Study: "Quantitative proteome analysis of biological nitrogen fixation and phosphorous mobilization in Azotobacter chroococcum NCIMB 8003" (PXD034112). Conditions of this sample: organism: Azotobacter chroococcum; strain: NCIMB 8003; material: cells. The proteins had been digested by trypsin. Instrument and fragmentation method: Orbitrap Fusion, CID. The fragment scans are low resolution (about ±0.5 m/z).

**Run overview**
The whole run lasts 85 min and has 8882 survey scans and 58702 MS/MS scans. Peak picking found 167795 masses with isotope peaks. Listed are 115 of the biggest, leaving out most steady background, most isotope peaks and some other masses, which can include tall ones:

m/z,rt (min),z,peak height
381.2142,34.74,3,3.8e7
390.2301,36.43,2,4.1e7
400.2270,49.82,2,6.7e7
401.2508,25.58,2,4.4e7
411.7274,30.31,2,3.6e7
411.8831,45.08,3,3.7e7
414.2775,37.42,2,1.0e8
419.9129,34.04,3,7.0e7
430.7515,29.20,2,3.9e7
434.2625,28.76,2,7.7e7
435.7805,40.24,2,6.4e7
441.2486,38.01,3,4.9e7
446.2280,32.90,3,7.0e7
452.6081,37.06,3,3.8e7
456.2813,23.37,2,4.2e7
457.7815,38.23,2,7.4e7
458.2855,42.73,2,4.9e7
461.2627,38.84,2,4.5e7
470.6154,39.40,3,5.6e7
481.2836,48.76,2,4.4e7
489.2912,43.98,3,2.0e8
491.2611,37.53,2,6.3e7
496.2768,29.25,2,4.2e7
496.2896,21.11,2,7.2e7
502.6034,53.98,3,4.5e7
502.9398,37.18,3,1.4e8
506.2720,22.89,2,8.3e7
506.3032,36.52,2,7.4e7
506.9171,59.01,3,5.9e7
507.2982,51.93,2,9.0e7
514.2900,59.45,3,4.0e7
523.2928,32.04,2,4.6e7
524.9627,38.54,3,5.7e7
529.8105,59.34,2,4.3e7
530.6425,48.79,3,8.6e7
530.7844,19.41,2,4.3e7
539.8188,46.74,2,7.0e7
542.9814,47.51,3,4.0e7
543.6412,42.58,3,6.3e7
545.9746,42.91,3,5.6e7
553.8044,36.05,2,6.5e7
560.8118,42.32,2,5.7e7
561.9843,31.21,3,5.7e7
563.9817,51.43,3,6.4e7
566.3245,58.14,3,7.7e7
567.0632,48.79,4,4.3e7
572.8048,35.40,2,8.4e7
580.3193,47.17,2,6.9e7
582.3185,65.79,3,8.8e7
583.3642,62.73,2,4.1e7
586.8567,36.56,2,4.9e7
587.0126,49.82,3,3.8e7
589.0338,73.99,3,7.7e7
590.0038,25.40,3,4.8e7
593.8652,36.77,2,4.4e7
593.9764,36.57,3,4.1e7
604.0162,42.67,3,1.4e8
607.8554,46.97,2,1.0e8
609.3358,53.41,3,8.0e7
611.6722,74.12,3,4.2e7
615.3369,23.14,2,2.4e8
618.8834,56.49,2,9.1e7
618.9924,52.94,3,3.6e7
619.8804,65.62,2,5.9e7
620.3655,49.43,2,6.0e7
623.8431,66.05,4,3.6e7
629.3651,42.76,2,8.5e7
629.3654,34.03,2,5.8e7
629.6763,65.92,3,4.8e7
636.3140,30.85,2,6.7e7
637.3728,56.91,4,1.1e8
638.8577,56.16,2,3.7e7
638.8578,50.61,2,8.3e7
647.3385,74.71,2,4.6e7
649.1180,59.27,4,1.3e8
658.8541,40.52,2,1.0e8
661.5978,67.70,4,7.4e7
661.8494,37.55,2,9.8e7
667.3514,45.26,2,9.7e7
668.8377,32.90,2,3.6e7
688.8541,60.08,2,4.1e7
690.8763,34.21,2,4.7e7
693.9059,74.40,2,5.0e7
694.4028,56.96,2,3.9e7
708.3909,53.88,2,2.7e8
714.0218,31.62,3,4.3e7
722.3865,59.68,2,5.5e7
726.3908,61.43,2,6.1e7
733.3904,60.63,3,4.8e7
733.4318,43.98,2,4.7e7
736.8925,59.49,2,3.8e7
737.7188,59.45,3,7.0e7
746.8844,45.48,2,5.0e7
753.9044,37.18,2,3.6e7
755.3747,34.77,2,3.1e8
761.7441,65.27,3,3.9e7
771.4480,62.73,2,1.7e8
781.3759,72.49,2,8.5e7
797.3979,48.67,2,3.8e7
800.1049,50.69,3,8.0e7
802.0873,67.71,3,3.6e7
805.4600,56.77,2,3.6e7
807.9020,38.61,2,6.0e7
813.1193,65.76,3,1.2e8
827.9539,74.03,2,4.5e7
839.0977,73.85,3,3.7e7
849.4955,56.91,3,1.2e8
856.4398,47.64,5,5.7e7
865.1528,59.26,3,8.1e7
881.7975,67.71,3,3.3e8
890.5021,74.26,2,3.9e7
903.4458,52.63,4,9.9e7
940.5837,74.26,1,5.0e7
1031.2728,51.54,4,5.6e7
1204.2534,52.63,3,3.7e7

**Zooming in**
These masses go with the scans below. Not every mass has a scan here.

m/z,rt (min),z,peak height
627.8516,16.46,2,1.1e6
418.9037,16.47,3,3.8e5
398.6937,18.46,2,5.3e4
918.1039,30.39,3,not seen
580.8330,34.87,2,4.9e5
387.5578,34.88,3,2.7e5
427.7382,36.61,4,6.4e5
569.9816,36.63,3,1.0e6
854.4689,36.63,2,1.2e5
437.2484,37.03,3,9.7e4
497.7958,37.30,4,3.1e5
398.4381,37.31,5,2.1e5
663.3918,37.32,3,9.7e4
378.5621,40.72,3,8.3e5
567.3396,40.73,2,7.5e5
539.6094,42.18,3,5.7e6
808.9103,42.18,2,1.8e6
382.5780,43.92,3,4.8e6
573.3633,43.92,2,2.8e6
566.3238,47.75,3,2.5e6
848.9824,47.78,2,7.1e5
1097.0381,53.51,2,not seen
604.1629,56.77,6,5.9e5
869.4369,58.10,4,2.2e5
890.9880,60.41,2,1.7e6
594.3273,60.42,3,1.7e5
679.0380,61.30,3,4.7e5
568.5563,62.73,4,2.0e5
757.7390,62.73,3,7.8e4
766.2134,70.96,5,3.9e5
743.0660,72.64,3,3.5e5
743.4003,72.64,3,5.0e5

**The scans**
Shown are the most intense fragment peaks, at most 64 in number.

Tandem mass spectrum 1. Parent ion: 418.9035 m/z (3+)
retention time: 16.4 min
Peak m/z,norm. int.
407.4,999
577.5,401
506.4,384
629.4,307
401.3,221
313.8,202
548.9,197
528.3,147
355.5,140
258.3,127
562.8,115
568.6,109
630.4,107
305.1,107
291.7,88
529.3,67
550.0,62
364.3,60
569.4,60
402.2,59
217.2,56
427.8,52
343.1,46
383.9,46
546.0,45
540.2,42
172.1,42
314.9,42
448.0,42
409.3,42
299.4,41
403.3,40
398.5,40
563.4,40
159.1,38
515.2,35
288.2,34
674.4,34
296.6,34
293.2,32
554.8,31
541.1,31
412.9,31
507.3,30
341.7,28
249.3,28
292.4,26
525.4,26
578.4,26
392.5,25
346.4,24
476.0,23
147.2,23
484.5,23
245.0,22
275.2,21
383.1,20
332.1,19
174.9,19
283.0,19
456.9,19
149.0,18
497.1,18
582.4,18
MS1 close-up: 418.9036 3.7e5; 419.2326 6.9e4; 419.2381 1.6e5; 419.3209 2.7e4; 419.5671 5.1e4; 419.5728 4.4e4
Putative peptide: TGKNPQTGQPVK
Chance of being right: 99%
Annotated peaks: 147.2 y_1 | 528.3 y_5 | 629.4 y_6 | 548.9 y_10^2 | 577.5 y_11^2 | 159.1 b_2 | 401.3 b_4 | 313.8 b_6^2 | 568.6 y_11-H2O^2 | 355.5 b_7-H2O^2 | 402.2 b_4 isotope | 529.3 y_5 isotope | 630.4 y_6 isotope

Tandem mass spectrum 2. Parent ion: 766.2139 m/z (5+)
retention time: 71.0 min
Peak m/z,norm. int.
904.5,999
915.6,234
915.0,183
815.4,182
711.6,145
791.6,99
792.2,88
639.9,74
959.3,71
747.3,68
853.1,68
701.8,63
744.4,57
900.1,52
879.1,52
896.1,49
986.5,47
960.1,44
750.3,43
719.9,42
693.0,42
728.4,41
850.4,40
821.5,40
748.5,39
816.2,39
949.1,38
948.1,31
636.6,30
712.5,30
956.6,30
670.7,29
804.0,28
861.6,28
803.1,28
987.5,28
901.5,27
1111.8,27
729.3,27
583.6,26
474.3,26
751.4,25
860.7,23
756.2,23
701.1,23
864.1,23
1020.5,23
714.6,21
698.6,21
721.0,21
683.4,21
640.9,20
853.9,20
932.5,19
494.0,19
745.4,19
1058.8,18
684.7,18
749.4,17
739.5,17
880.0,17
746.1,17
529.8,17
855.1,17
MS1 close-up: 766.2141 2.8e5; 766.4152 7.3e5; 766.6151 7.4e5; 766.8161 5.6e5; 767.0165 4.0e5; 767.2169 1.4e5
Putative peptide: TLTDNEAKIVGELAAAQGKPVDIAGYYHPNVE[Methyl]LTSK
Chance of being right: 30%
Annotated peaks: 901.5 y_8 | 711.6 y_12^2 | 791.6 y_22^3 | 815.4 y_23^3 | 915.0 y_26^3 | 986.5 b_9 | 987.5 b_9 isotope

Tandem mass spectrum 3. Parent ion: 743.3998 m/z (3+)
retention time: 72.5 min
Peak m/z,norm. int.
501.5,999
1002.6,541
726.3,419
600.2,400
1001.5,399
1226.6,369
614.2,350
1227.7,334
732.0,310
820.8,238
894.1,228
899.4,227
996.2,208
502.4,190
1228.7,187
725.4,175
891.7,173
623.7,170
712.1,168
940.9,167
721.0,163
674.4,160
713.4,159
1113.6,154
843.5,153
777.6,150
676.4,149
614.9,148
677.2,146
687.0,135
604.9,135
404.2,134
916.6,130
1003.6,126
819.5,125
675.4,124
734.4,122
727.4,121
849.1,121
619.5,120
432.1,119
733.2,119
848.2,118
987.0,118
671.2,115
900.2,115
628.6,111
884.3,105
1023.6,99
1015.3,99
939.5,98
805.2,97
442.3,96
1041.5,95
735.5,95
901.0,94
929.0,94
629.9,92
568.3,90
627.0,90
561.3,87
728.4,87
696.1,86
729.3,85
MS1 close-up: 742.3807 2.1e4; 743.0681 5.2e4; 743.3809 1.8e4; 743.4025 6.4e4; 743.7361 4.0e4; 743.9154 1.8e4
Putative peptide: ADALAFPVRDGIPVMLEGEAR as its M+1 isotope
Chance of being right: 90%
Annotated peaks: 432.1 y_4 | 561.3 y_5 | 674.4 y_6 | 805.2 y_7 | 1001.5 y_9 | 501.5 y_9^2 | 929.0 y_17^2 | 442.3 b_5 | 1113.6 b_11 | 1226.6 b_12 | 614.2 b_12^2 | 712.1 b_14^2 | 777.6 b_15^2 | 1227.7 b_12 isotope

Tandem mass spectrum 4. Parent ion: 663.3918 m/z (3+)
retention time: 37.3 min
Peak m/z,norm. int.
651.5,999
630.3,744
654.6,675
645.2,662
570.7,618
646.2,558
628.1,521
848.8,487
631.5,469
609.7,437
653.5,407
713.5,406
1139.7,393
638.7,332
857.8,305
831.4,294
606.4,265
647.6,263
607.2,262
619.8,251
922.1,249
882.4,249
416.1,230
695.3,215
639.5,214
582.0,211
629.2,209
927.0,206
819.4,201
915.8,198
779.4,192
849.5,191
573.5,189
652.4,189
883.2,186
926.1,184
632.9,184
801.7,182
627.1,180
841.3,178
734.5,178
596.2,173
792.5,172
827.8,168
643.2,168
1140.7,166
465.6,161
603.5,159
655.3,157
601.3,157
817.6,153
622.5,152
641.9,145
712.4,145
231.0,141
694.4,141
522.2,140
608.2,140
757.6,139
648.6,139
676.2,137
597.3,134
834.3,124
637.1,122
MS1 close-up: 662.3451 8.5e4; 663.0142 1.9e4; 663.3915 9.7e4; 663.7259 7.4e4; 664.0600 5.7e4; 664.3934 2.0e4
Putative peptide: HSFIVKHPSEIPEVLKK
Chance of being right: 99%
Annotated peaks: 713.5 y_6 | 522.2 y_9^2 | 1139.7 y_10 | 570.7 y_10^2 | 882.4 y_15^2 | 926.1 y_16^2 | 712.4 b_6 | 849.5 b_7 | 582.0 b_10^2 | 857.8 b_15^2 | 831.4 b_7-H2O | 638.7 y_11^2 or b_11^2 | 695.3 b_6-NH3 or y_6-H2O | 1140.7 y_10 isotope

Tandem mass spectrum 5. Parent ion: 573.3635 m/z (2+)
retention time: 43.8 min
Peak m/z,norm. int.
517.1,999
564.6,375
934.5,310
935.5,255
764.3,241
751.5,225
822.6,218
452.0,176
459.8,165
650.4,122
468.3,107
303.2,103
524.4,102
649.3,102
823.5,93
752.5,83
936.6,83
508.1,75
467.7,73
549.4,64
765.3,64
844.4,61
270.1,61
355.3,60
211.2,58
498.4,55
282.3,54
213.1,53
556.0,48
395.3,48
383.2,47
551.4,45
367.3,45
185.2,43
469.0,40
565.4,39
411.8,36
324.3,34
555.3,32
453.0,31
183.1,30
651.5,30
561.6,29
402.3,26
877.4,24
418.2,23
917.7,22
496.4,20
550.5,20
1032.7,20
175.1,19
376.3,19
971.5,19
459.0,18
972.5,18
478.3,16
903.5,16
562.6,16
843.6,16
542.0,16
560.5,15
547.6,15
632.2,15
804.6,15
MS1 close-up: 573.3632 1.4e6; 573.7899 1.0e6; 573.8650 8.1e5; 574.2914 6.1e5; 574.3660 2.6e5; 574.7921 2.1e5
Putative peptide: LPLATTFVKR
Chance of being right: 99%
Annotated peaks: 175.1 y_1 | 303.2 y_2 | 402.3 y_3 | 549.4 y_4 | 650.4 y_5 | 751.5 y_6 | 822.6 y_7 | 411.8 y_7^2 | 517.1 y_9^2 | 211.2 b_2 | 324.3 b_3 | 395.3 b_4 | 496.4 b_5 | 843.6 b_8 | 917.7 y_8-H2O | 478.3 b_5-H2O | 183.1 a_2 | 367.3 a_4 | 468.3 y_8^2 or a_5 | 564.6 precursor-H2O^2 | 550.5 y_4 isotope | 651.5 y_5 isotope | 752.5 y_6 isotope | 823.5 y_7 isotope

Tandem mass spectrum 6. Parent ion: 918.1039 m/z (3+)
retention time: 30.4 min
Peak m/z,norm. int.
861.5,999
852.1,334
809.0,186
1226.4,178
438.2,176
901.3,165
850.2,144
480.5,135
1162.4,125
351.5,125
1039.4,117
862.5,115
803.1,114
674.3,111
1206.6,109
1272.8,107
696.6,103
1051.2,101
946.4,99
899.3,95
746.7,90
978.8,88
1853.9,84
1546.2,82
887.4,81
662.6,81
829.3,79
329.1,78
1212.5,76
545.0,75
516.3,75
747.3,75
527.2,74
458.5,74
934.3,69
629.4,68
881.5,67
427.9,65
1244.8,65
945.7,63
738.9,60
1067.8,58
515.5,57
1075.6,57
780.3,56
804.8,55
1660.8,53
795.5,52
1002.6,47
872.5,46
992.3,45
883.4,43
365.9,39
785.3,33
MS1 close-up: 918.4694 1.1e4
Putative peptide: AM[Oxidation]LNVGVQMAGRLAEGDFSSEDEGPR
Chance of being right: 45%
Not ruled out: AMLNVGVQM[Oxidation]AGRLAEGDFSSEDEGPR (20%)
Same sequence; the site is what is uncertain.
Annotated peaks under the best match: 329.1 y_3 | 458.5 y_4 | 861.5 y_16^2 | 829.3 b_8 | 516.3 b_10^2 | 1244.8 b_12 | 1212.5 b_23^2 | 527.2 b_5-H2O | 351.5 b_7^2 or y_6^2

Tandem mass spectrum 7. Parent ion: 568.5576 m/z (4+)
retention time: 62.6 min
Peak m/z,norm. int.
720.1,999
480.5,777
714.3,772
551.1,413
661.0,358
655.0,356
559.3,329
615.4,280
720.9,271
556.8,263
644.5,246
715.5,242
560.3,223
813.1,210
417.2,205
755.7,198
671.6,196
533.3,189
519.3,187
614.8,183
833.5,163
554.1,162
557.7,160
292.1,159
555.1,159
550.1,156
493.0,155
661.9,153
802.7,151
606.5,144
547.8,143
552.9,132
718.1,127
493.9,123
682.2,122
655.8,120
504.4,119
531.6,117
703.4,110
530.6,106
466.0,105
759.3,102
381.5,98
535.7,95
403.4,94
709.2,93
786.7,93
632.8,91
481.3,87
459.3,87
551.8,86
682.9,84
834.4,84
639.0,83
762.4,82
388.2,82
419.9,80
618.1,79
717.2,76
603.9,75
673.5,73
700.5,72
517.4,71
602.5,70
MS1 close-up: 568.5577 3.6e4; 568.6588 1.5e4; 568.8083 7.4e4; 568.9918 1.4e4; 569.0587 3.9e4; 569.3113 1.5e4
Putative peptide: MC[Carbamidomethyl]QVKDAPIQDWVKLAVNR
Chance of being right: 99%
Annotated peaks: 388.2 y_3 | 459.3 y_4 | 700.5 y_6 | 551.1 y_9^2 | 671.6 y_11^2 | 720.1 y_12^2 | 480.5 y_12^3 | 755.7 y_13^2 | 813.1 y_14^2 | 618.1 y_16^3 | 661.0 y_17^3 | 714.3 y_18^3 | 292.1 b_2 | 519.3 b_4 | 762.4 b_6 | 833.5 b_7 | 466.0 b_8^2 | 786.7 b_13^2 | 834.4 b_7 isotope

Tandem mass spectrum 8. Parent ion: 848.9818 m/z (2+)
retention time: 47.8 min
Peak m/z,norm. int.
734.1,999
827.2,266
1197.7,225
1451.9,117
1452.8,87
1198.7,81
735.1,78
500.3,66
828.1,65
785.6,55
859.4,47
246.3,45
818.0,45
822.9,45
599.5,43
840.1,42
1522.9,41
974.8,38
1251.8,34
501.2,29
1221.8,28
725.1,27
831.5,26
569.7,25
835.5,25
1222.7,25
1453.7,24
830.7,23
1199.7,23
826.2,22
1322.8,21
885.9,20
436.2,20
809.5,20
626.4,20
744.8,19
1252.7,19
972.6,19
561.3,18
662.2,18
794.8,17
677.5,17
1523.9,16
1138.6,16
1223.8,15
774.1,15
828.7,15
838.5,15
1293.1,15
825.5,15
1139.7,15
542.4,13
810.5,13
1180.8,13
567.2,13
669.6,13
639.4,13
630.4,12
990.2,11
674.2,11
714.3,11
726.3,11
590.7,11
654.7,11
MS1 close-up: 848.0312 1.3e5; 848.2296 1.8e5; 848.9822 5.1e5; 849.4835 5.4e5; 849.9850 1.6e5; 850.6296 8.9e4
Putative peptide: TELRPQITQAIAEAR
Chance of being right: 99%
Annotated peaks: 246.3 y_2 | 630.4 y_6 | 859.4 y_8 | 1197.7 y_11 | 599.5 y_11^2 | 734.1 y_13^2 | 500.3 b_4 | 838.5 b_7 | 1251.8 b_11 | 1322.8 b_12 | 1451.9 b_13 | 1522.9 b_14 | 725.1 y_13-H2O^2 | 840.1 precursor-H2O^2 | 501.2 b_4 isotope | 1198.7 y_11 isotope | 1252.7 b_11 isotope | 1452.8 b_13 isotope | 1523.9 b_14 isotope

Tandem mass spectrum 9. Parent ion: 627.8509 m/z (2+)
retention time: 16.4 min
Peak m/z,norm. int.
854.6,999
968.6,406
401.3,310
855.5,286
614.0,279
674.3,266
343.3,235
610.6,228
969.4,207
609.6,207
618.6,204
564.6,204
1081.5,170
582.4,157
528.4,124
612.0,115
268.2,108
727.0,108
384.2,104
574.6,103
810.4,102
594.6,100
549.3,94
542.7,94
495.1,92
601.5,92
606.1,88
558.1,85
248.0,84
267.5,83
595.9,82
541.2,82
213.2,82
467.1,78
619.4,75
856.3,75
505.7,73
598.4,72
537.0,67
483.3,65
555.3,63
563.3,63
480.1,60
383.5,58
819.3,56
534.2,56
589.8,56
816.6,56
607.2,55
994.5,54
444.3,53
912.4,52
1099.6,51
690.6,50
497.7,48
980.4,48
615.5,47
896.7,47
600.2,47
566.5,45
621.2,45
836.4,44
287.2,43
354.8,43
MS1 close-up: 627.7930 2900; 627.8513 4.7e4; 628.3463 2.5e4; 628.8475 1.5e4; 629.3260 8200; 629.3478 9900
Putative peptide: TGKNPQTGQPVK
Chance of being right: 90%
Annotated peaks: 343.3 y_3 | 528.4 y_5 | 854.6 y_8 | 968.6 y_9 | 287.2 b_3 | 401.3 b_4 | 912.4 b_9 | 384.2 b_4-NH3 | 598.4 a_6 | 855.5 y_8 isotope | 969.4 y_9 isotope

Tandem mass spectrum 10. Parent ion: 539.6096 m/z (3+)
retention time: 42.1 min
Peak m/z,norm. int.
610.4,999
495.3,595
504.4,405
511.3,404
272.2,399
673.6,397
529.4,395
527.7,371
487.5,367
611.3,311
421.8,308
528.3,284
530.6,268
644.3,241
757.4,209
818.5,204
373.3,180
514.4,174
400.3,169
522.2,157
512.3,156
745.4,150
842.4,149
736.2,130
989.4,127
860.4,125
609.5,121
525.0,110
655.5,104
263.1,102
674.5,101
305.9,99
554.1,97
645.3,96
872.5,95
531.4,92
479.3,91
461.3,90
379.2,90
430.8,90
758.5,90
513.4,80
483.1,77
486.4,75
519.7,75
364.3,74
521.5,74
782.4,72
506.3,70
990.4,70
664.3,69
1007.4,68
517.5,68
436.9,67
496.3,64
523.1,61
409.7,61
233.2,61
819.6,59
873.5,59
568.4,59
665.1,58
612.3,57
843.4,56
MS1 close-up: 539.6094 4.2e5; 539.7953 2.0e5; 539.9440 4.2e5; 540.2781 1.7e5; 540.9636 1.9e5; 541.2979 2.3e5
Putative peptide: KGDPIVFDTDEQPR
Chance of being right: 99%
Annotated peaks: 272.2 y_2 | 400.3 y_3 | 529.4 y_4 | 644.3 y_5 | 745.4 y_6 | 373.3 y_6^2 | 860.4 y_7 | 430.8 y_7^2 | 1007.4 y_8 | 504.4 y_8^2 | 554.1 y_9^2 | 511.3 b_5 | 305.9 b_6^2 | 757.4 b_7 | 379.2 b_7^2 | 872.5 b_8 | 436.9 b_8^2 | 487.5 b_9^2 | 609.5 b_11^2 | 673.6 b_12^2 | 842.4 y_7-H2O | 421.8 y_7-H2O^2 | 989.4 y_8-H2O | 610.4 b_6 or y_10^2 | 645.3 y_5 isotope | 758.5 b_7 isotope | 873.5 b_8 isotope | 990.4 y_8-H2O isotope

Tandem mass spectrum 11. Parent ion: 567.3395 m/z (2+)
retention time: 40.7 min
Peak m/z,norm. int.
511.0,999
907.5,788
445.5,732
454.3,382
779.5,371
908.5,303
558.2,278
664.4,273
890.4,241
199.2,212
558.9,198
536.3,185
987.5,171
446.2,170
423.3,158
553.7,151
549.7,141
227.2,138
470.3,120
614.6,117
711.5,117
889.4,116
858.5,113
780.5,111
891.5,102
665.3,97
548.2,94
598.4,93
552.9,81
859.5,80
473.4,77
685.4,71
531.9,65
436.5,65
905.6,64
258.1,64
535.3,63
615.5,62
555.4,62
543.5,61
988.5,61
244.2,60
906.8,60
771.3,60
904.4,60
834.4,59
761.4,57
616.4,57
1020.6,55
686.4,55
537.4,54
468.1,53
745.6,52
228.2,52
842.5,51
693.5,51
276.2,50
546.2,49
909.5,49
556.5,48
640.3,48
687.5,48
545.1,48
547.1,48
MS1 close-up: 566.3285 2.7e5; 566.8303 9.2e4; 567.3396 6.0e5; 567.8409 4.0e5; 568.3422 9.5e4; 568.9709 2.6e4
Putative peptide: ILQDKLFEK
Chance of being right: 99%
Annotated peaks: 276.2 y_2 | 423.3 y_3 | 536.3 y_4 | 664.4 y_5 | 779.5 y_6 | 907.5 y_7 | 454.3 y_7^2 | 1020.6 y_8 | 511.0 y_8^2 | 227.2 b_2 | 470.3 b_4 | 598.4 b_5 | 711.5 b_6 | 858.5 b_7 | 987.5 b_8 | 258.1 y_2-H2O | 761.4 y_6-H2O | 889.4 y_7-H2O | 890.4 y_7-NH3 | 445.5 y_7-H2O^2 | 693.5 b_6-H2O | 199.2 a_2 | 558.2 precursor-H2O^2 | 537.4 y_4 isotope | 665.3 y_5 isotope | 780.5 y_6 isotope | 859.5 b_7 isotope | 891.5 y_7-NH3 isotope | 908.5 y_7 isotope | 988.5 b_8 isotope

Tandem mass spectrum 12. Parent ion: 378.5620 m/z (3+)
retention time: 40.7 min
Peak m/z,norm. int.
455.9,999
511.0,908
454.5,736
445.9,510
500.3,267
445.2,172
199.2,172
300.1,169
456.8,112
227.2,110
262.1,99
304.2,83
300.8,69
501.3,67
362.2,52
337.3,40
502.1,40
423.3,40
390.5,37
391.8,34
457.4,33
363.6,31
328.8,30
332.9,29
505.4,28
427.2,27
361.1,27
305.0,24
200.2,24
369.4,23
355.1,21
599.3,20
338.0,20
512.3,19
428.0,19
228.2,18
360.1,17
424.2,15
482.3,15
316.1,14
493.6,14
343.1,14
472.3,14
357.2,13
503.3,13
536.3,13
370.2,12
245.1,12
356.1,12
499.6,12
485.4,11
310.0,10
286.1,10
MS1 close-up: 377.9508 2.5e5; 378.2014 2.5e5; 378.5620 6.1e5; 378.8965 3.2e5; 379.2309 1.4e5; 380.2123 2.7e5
The same neutral mass as scan 11, in a different charge state and at about the same time. Shared peaks include scan 11's b_2, y_3, y_7^2 and y_8^2.
Putative peptide: ILQDKLFEK
Chance of being right: 99%
Annotated peaks: 423.3 y_3 | 332.9 y_5^2 | 454.5 y_7^2 | 511.0 y_8^2 | 227.2 b_2 | 300.1 b_5^2 | 445.2 y_7-H2O^2 | 337.3 b_3-H2O | 199.2 a_2 | 424.2 y_3 isotope

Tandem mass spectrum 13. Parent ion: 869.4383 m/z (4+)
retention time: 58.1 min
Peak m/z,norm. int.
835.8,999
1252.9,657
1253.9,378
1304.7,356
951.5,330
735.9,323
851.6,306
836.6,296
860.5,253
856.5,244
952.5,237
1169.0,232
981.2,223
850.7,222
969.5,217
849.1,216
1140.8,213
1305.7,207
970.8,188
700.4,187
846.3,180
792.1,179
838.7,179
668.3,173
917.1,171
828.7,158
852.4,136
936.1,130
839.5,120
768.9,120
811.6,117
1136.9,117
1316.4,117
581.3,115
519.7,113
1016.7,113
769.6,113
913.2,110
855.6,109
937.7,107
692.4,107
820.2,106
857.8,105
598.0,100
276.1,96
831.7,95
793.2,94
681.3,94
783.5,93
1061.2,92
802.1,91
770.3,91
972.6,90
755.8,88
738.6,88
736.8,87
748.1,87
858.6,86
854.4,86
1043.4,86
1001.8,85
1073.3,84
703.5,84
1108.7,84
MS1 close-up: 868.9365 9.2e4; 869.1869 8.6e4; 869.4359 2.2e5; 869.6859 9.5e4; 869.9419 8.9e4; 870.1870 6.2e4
Putative peptide: GHSMVVTGSLPAGC[Carbamidomethyl]SAQSYIAPLDHQTYAAGAVR as its M+2 isotope
Chance of being right: 85%
Not ruled out: GHSMVVTGSLPAGC[Carbamidomethyl]SAQSYIAPLDHQ[Deamidated]TYAAGAVR as its M+1 isotope (5%)
The extra dalton could be deamidation or an isotope peak.
Annotated peaks under the best match: 792.1 y_15^2 | 917.1 y_17^2 | 981.2 y_18^2 | 1016.7 y_19^2 | 1169.0 y_22^2 | 1252.9 y_24^2 | 835.8 y_24^3 | 856.5 b_9 | 969.5 b_10 | 598.0 b_13^2 | 951.5 b_10-H2O | 855.6 b_18-H2O^2 | 952.5 b_10-H2O isotope

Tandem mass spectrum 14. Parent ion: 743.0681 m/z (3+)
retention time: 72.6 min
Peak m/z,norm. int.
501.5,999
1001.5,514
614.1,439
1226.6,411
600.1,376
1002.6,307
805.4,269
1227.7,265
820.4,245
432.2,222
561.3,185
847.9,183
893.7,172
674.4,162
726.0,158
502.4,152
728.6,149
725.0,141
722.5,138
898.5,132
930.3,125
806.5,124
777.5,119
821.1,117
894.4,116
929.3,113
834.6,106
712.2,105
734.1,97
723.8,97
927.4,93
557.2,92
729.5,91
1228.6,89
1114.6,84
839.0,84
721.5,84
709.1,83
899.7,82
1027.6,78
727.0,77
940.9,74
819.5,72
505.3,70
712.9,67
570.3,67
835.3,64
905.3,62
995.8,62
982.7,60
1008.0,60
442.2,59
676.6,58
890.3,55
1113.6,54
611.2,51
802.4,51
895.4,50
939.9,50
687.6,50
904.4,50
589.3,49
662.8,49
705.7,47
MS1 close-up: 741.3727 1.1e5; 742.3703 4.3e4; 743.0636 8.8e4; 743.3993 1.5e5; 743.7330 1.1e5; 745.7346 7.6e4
Putative peptide: ADALAFPVRDGIPVMLEGEAR
Chance of being right: 99%
Annotated peaks: 432.2 y_4 | 561.3 y_5 | 674.4 y_6 | 805.4 y_7 | 904.4 y_8 | 1001.5 y_9 | 501.5 y_9^2 | 1114.6 y_10 | 820.4 y_15^2 | 893.7 y_16^2 | 929.3 y_17^2 | 442.2 b_5 | 589.3 b_6 | 1113.6 b_11 | 557.2 b_11^2 | 1226.6 b_12 | 614.1 b_12^2 | 712.2 b_14^2 | 777.5 b_15^2 | 898.5 b_17^2 | 927.4 b_18^2 | 712.9 y_13-H2O^2 | 806.5 y_7 isotope | 1002.6 y_9 isotope | 1227.7 b_12 isotope

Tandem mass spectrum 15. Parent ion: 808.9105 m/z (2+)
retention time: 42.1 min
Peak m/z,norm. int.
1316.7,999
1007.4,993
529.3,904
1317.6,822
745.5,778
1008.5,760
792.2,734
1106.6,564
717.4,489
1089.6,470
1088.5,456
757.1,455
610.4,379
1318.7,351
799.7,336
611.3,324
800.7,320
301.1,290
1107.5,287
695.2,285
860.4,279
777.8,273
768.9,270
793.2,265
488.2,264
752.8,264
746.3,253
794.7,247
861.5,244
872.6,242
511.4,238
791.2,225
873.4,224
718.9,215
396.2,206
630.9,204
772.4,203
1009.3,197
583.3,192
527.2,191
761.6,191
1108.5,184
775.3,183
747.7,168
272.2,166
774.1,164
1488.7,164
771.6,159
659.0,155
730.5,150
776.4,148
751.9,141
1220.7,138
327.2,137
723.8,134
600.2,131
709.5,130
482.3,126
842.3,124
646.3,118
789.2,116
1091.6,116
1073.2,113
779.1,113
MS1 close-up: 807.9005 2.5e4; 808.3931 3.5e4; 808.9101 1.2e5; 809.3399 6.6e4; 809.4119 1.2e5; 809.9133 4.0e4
Same neutral mass as scan 10, at another charge and at about the same time. Recurring here: that scan's b_5, b_8, y_2, y_4, y_6, y_7 and y_8.
Putative peptide: KGDPIVFDTDEQPR
Chance of being right: 99%
Annotated peaks: 272.2 y_2 | 529.3 y_4 | 745.5 y_6 | 860.4 y_7 | 1007.4 y_8 | 1106.6 y_9 | 1316.7 y_11 | 659.0 y_11^2 | 1488.7 y_13 | 301.1 b_3 | 511.4 b_5 | 610.4 b_6 | 872.6 b_8 | 1088.5 b_10 | 799.7 precursor-H2O^2 | 1008.5 y_8 isotope | 1107.5 y_9 isotope | 1317.6 y_11 isotope

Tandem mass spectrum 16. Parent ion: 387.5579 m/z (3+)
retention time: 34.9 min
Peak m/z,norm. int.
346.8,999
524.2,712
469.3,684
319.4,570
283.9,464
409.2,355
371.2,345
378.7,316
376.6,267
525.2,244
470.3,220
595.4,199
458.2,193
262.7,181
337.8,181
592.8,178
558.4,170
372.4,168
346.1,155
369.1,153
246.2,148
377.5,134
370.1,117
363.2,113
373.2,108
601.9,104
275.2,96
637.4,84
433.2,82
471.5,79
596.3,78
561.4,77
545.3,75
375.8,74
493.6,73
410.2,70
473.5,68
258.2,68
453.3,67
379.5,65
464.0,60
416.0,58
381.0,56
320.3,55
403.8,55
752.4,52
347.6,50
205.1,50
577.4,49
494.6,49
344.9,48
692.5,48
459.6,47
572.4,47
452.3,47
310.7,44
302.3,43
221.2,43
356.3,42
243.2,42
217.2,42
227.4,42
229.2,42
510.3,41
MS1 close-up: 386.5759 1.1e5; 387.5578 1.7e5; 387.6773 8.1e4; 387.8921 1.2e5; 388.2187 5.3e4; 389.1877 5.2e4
Putative peptide: NKLLPADYAR
Chance of being right: 99%
Annotated peaks: 246.2 y_2 | 409.2 y_3 | 524.2 y_4 | 262.7 y_4^2 | 595.4 y_5 | 692.5 y_6 | 346.8 y_6^2 | 243.2 b_2 | 356.3 b_3 | 469.3 b_4 | 283.9 b_5^2 | 637.4 b_6 | 319.4 b_6^2 | 752.4 b_7 | 376.6 b_7^2 | 458.2 b_8^2 | 337.8 y_6-H2O^2 | 452.3 b_4-NH3 | 275.2 b_5-NH3^2 or b_5-H2O^2 | 410.2 y_3 isotope | 470.3 b_4 isotope | 525.2 y_4 isotope | 596.3 y_5 isotope

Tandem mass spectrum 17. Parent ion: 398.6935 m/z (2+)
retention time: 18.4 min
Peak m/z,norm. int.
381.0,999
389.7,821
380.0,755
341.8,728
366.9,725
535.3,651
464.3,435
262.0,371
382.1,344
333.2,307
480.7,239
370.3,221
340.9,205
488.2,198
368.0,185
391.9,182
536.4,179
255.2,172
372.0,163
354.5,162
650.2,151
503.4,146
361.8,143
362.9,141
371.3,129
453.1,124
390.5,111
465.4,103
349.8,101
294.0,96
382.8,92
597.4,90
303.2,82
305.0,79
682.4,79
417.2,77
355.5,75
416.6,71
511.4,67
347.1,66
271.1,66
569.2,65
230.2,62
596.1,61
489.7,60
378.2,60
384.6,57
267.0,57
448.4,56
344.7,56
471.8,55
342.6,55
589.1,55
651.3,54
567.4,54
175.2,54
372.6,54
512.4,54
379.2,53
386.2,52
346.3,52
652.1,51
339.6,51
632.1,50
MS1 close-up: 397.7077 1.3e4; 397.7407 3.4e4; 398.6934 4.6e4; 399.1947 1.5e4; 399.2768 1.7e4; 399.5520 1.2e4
Putative peptide: GGM[Oxidation]AGLM[Oxidation]K
Chance of being right: 99%
Annotated peaks: 294.0 y_2 | 464.3 y_4 | 535.3 y_5 | 682.4 y_6 | 341.8 y_6^2 | 370.3 y_7^2 | 262.0 b_3 | 333.2 b_4 | 503.4 b_6 | 650.2 b_7 | 389.7 precursor-H2O^2 | 465.4 y_4 isotope | 536.4 y_5 isotope | 651.3 b_7 isotope

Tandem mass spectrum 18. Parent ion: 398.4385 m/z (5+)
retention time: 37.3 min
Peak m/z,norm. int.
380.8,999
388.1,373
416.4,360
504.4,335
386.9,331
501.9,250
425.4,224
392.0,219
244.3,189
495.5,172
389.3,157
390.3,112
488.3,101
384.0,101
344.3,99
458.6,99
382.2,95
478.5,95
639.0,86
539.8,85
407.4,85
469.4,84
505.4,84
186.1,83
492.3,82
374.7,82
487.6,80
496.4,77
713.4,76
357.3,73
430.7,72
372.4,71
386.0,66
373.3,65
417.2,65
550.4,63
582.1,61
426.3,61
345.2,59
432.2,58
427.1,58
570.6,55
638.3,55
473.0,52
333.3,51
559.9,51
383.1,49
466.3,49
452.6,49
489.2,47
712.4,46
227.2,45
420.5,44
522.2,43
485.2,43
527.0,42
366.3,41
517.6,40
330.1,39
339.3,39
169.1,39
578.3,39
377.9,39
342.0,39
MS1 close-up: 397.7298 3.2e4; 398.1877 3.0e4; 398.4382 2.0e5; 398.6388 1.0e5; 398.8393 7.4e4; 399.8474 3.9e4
Putative peptide: HSFIVKHPSEIPEVLKK
Chance of being right: 99%
Annotated peaks: 388.1 y_3 | 244.3 y_4^2 | 713.4 y_6 | 478.5 y_8^2 | 380.8 y_10^3 | 539.8 y_14^3 | 485.2 b_4 | 712.4 b_6 | 425.4 b_7^2

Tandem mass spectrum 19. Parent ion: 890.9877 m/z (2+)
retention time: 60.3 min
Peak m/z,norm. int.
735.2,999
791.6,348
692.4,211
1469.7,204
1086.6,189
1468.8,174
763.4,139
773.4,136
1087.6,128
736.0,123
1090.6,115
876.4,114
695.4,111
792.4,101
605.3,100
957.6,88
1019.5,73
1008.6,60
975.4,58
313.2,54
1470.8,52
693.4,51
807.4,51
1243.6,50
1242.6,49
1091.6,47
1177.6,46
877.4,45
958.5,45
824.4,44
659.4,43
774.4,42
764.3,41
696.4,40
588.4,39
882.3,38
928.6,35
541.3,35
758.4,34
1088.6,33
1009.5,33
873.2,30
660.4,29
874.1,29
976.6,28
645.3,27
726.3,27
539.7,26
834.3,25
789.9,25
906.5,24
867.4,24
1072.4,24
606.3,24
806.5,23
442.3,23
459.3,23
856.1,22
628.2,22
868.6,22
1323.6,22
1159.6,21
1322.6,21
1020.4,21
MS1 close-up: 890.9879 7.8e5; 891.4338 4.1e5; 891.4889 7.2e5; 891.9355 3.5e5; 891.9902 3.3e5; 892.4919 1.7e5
Putative peptide: AQLPEGVEALNAEQLAK
Chance of being right: 99%
Annotated peaks: 459.3 y_4 | 588.4 y_5 | 659.4 y_6 | 773.4 y_7 | 957.6 y_9 | 1086.6 y_10 | 1242.6 y_12 | 1468.8 y_14 | 735.2 y_14^2 | 791.6 y_15^2 | 313.2 b_3 | 695.4 b_7 | 824.4 b_8 | 1008.6 b_10 | 1322.6 b_13 | 442.3 y_4-NH3 | 806.5 b_8-H2O | 807.4 b_8-NH3 | 696.4 b_7 isotope | 774.4 y_7 isotope | 958.5 y_9 isotope | 1009.5 b_10 isotope | 1087.6 y_10 isotope | 1323.6 b_13 isotope

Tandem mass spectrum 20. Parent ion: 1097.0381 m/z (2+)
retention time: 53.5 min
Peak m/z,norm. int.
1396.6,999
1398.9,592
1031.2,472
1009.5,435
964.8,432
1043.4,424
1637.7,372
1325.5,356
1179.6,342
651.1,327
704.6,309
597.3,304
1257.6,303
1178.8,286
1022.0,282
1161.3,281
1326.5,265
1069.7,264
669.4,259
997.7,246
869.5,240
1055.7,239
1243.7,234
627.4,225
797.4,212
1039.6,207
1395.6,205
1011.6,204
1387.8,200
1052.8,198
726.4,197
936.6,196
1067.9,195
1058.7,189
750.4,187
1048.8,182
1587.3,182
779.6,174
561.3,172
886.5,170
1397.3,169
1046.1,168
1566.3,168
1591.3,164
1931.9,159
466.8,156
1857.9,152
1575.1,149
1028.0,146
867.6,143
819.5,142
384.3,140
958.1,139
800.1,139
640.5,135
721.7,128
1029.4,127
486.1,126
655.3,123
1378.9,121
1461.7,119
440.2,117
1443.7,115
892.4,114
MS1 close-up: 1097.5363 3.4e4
Putative peptide: AAAEAAAGAIAFNQGEVC[Carbamidomethyl]TAGSR
Chance of being right: 90%
Annotated peaks: 651.1 y_6 | 750.4 y_7 | 1325.5 y_12 | 1396.6 y_13 | 1637.7 y_16 | 819.5 y_16^2 | 797.4 b_10 | 1257.6 b_14 | 1443.7 b_16 | 1931.9 b_21 | 1857.9 b_20-NH3 | 1326.5 y_12 isotope

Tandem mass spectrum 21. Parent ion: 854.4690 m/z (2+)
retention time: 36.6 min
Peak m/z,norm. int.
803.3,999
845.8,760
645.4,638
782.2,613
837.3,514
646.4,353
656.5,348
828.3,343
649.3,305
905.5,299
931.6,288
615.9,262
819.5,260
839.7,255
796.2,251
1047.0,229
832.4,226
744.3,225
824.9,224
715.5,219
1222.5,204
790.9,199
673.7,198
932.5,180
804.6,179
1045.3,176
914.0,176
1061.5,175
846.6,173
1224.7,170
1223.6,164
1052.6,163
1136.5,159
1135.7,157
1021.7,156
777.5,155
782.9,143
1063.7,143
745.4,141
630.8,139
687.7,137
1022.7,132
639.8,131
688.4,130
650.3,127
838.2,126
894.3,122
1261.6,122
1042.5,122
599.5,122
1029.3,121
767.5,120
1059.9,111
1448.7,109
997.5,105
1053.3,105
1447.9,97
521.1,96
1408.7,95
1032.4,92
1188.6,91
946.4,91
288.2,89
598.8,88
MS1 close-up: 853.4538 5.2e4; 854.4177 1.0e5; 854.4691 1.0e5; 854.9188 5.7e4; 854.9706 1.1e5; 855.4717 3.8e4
Putative peptide: YAVDAEKKFGPQLNK
Chance of being right: 99%
Annotated peaks: 599.5 y_5 | 656.5 y_6 | 803.3 y_7 | 931.6 y_8 | 649.3 b_6 | 777.5 b_7 | 905.5 b_8 | 1052.6 b_9 | 1447.9 b_13 | 1188.6 y_10 or b_11-H2O | 845.8 precursor-H2O^2 | 650.3 b_6 isotope | 932.5 y_8 isotope

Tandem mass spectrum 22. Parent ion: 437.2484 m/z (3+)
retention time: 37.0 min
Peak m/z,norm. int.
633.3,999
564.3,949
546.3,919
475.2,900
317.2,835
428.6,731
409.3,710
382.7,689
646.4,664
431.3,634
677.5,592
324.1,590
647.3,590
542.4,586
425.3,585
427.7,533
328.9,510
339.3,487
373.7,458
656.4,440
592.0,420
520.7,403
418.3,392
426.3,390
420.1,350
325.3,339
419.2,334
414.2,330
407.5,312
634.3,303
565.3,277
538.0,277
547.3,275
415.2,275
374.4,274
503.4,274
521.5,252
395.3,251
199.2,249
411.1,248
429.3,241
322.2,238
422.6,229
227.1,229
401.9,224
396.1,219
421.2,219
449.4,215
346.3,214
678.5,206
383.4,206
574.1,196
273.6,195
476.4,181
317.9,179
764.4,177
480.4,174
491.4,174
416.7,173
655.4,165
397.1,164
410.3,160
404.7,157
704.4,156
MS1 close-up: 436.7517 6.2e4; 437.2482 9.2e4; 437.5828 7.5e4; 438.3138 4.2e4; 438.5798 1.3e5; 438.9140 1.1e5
Putative peptide: AHILELSAEQAK
Chance of being right: 99%
Annotated peaks: 346.3 y_3 | 475.2 y_4 | 546.3 y_5 | 633.3 y_6 | 317.2 y_6^2 | 373.7 y_7^2 | 322.2 b_3 | 564.3 b_5 | 339.3 b_6^2 | 764.4 b_7 | 382.7 b_7^2 | 418.3 b_8^2 | 431.3 precursor-H2O^3 | 476.4 y_4 isotope | 547.3 y_5 isotope | 565.3 b_5 isotope | 634.3 y_6 isotope

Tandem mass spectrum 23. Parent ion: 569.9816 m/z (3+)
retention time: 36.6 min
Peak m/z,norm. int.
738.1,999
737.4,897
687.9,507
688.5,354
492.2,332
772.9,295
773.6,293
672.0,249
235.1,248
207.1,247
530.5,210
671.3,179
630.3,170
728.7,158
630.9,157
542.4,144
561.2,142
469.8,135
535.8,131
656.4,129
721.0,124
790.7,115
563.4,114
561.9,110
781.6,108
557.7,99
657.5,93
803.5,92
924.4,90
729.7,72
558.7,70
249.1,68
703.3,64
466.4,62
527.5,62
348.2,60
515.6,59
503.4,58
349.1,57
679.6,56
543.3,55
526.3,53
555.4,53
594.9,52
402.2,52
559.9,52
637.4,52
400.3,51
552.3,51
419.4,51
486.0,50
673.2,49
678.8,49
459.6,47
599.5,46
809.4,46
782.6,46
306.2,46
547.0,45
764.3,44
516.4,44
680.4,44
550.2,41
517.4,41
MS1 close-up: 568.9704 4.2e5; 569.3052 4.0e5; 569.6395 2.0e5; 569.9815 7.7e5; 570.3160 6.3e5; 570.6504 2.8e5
The same neutral mass as scan 21, in a different charge state and at about the same time. The peaks in common include that scan's y_5, y_6 and y_7.
Putative peptide: YAVDAEKKFGPQLNK
Chance of being right: 99%
Annotated peaks: 599.5 y_5 | 656.4 y_6 | 803.5 y_7 | 402.2 y_7^2 | 466.4 y_8^2 | 530.5 y_9^2 | 630.3 y_11^2 | 687.9 y_12^2 | 737.4 y_13^2 | 492.2 y_13^3 | 235.1 b_2 | 555.4 b_10^2 | 781.6 b_14^2 | 207.1 a_2 | 306.2 a_3

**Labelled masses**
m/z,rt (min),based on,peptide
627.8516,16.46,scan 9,TGKNPQTGQPVK
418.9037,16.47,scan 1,TGKNPQTGQPVK
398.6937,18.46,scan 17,GGM[Oxidation]AGLM[Oxidation]K
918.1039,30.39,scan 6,AM[Oxidation]LNVGVQMAGRLAEGDFSSEDEGPR (only a guess)
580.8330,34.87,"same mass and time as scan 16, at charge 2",NKLLPADYAR
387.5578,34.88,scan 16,NKLLPADYAR
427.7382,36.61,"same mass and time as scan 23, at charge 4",YAVDAEKKFGPQLNK
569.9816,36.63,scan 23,YAVDAEKKFGPQLNK
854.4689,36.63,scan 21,YAVDAEKKFGPQLNK
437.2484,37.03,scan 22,AHILELSAEQAK
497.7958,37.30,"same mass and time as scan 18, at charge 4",HSFIVKHPSEIPEVLKK
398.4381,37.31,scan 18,HSFIVKHPSEIPEVLKK
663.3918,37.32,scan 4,HSFIVKHPSEIPEVLKK
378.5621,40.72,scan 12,ILQDKLFEK
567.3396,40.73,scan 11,ILQDKLFEK
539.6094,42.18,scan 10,KGDPIVFDTDEQPR
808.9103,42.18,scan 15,KGDPIVFDTDEQPR
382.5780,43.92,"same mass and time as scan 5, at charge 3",LPLATTFVKR
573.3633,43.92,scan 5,LPLATTFVKR
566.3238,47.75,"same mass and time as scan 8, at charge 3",TELRPQITQAIAEAR
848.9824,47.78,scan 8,TELRPQITQAIAEAR
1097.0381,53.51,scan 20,AAAEAAAGAIAFNQGEVC[Carbamidomethyl]TAGSR
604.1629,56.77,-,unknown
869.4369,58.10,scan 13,GHSMVVTGSLPAGC[Carbamidomethyl]SAQSYIAPLDHQTYAAGAVR as its M+2 isotope
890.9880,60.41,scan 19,AQLPEGVEALNAEQLAK
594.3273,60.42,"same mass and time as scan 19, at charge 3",AQLPEGVEALNAEQLAK
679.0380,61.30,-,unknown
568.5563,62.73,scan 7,MC[Carbamidomethyl]QVKDAPIQDWVKLAVNR
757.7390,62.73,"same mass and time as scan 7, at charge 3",MC[Carbamidomethyl]QVKDAPIQDWVKLAVNR
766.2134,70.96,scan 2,TLTDNEAKIVGELAAAQGKPVDIAGYYHPNVE[Methyl]LTSK (only a guess)
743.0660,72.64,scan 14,ADALAFPVRDGIPVMLEGEAR
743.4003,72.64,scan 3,ADALAFPVRDGIPVMLEGEAR as its M+1 isotope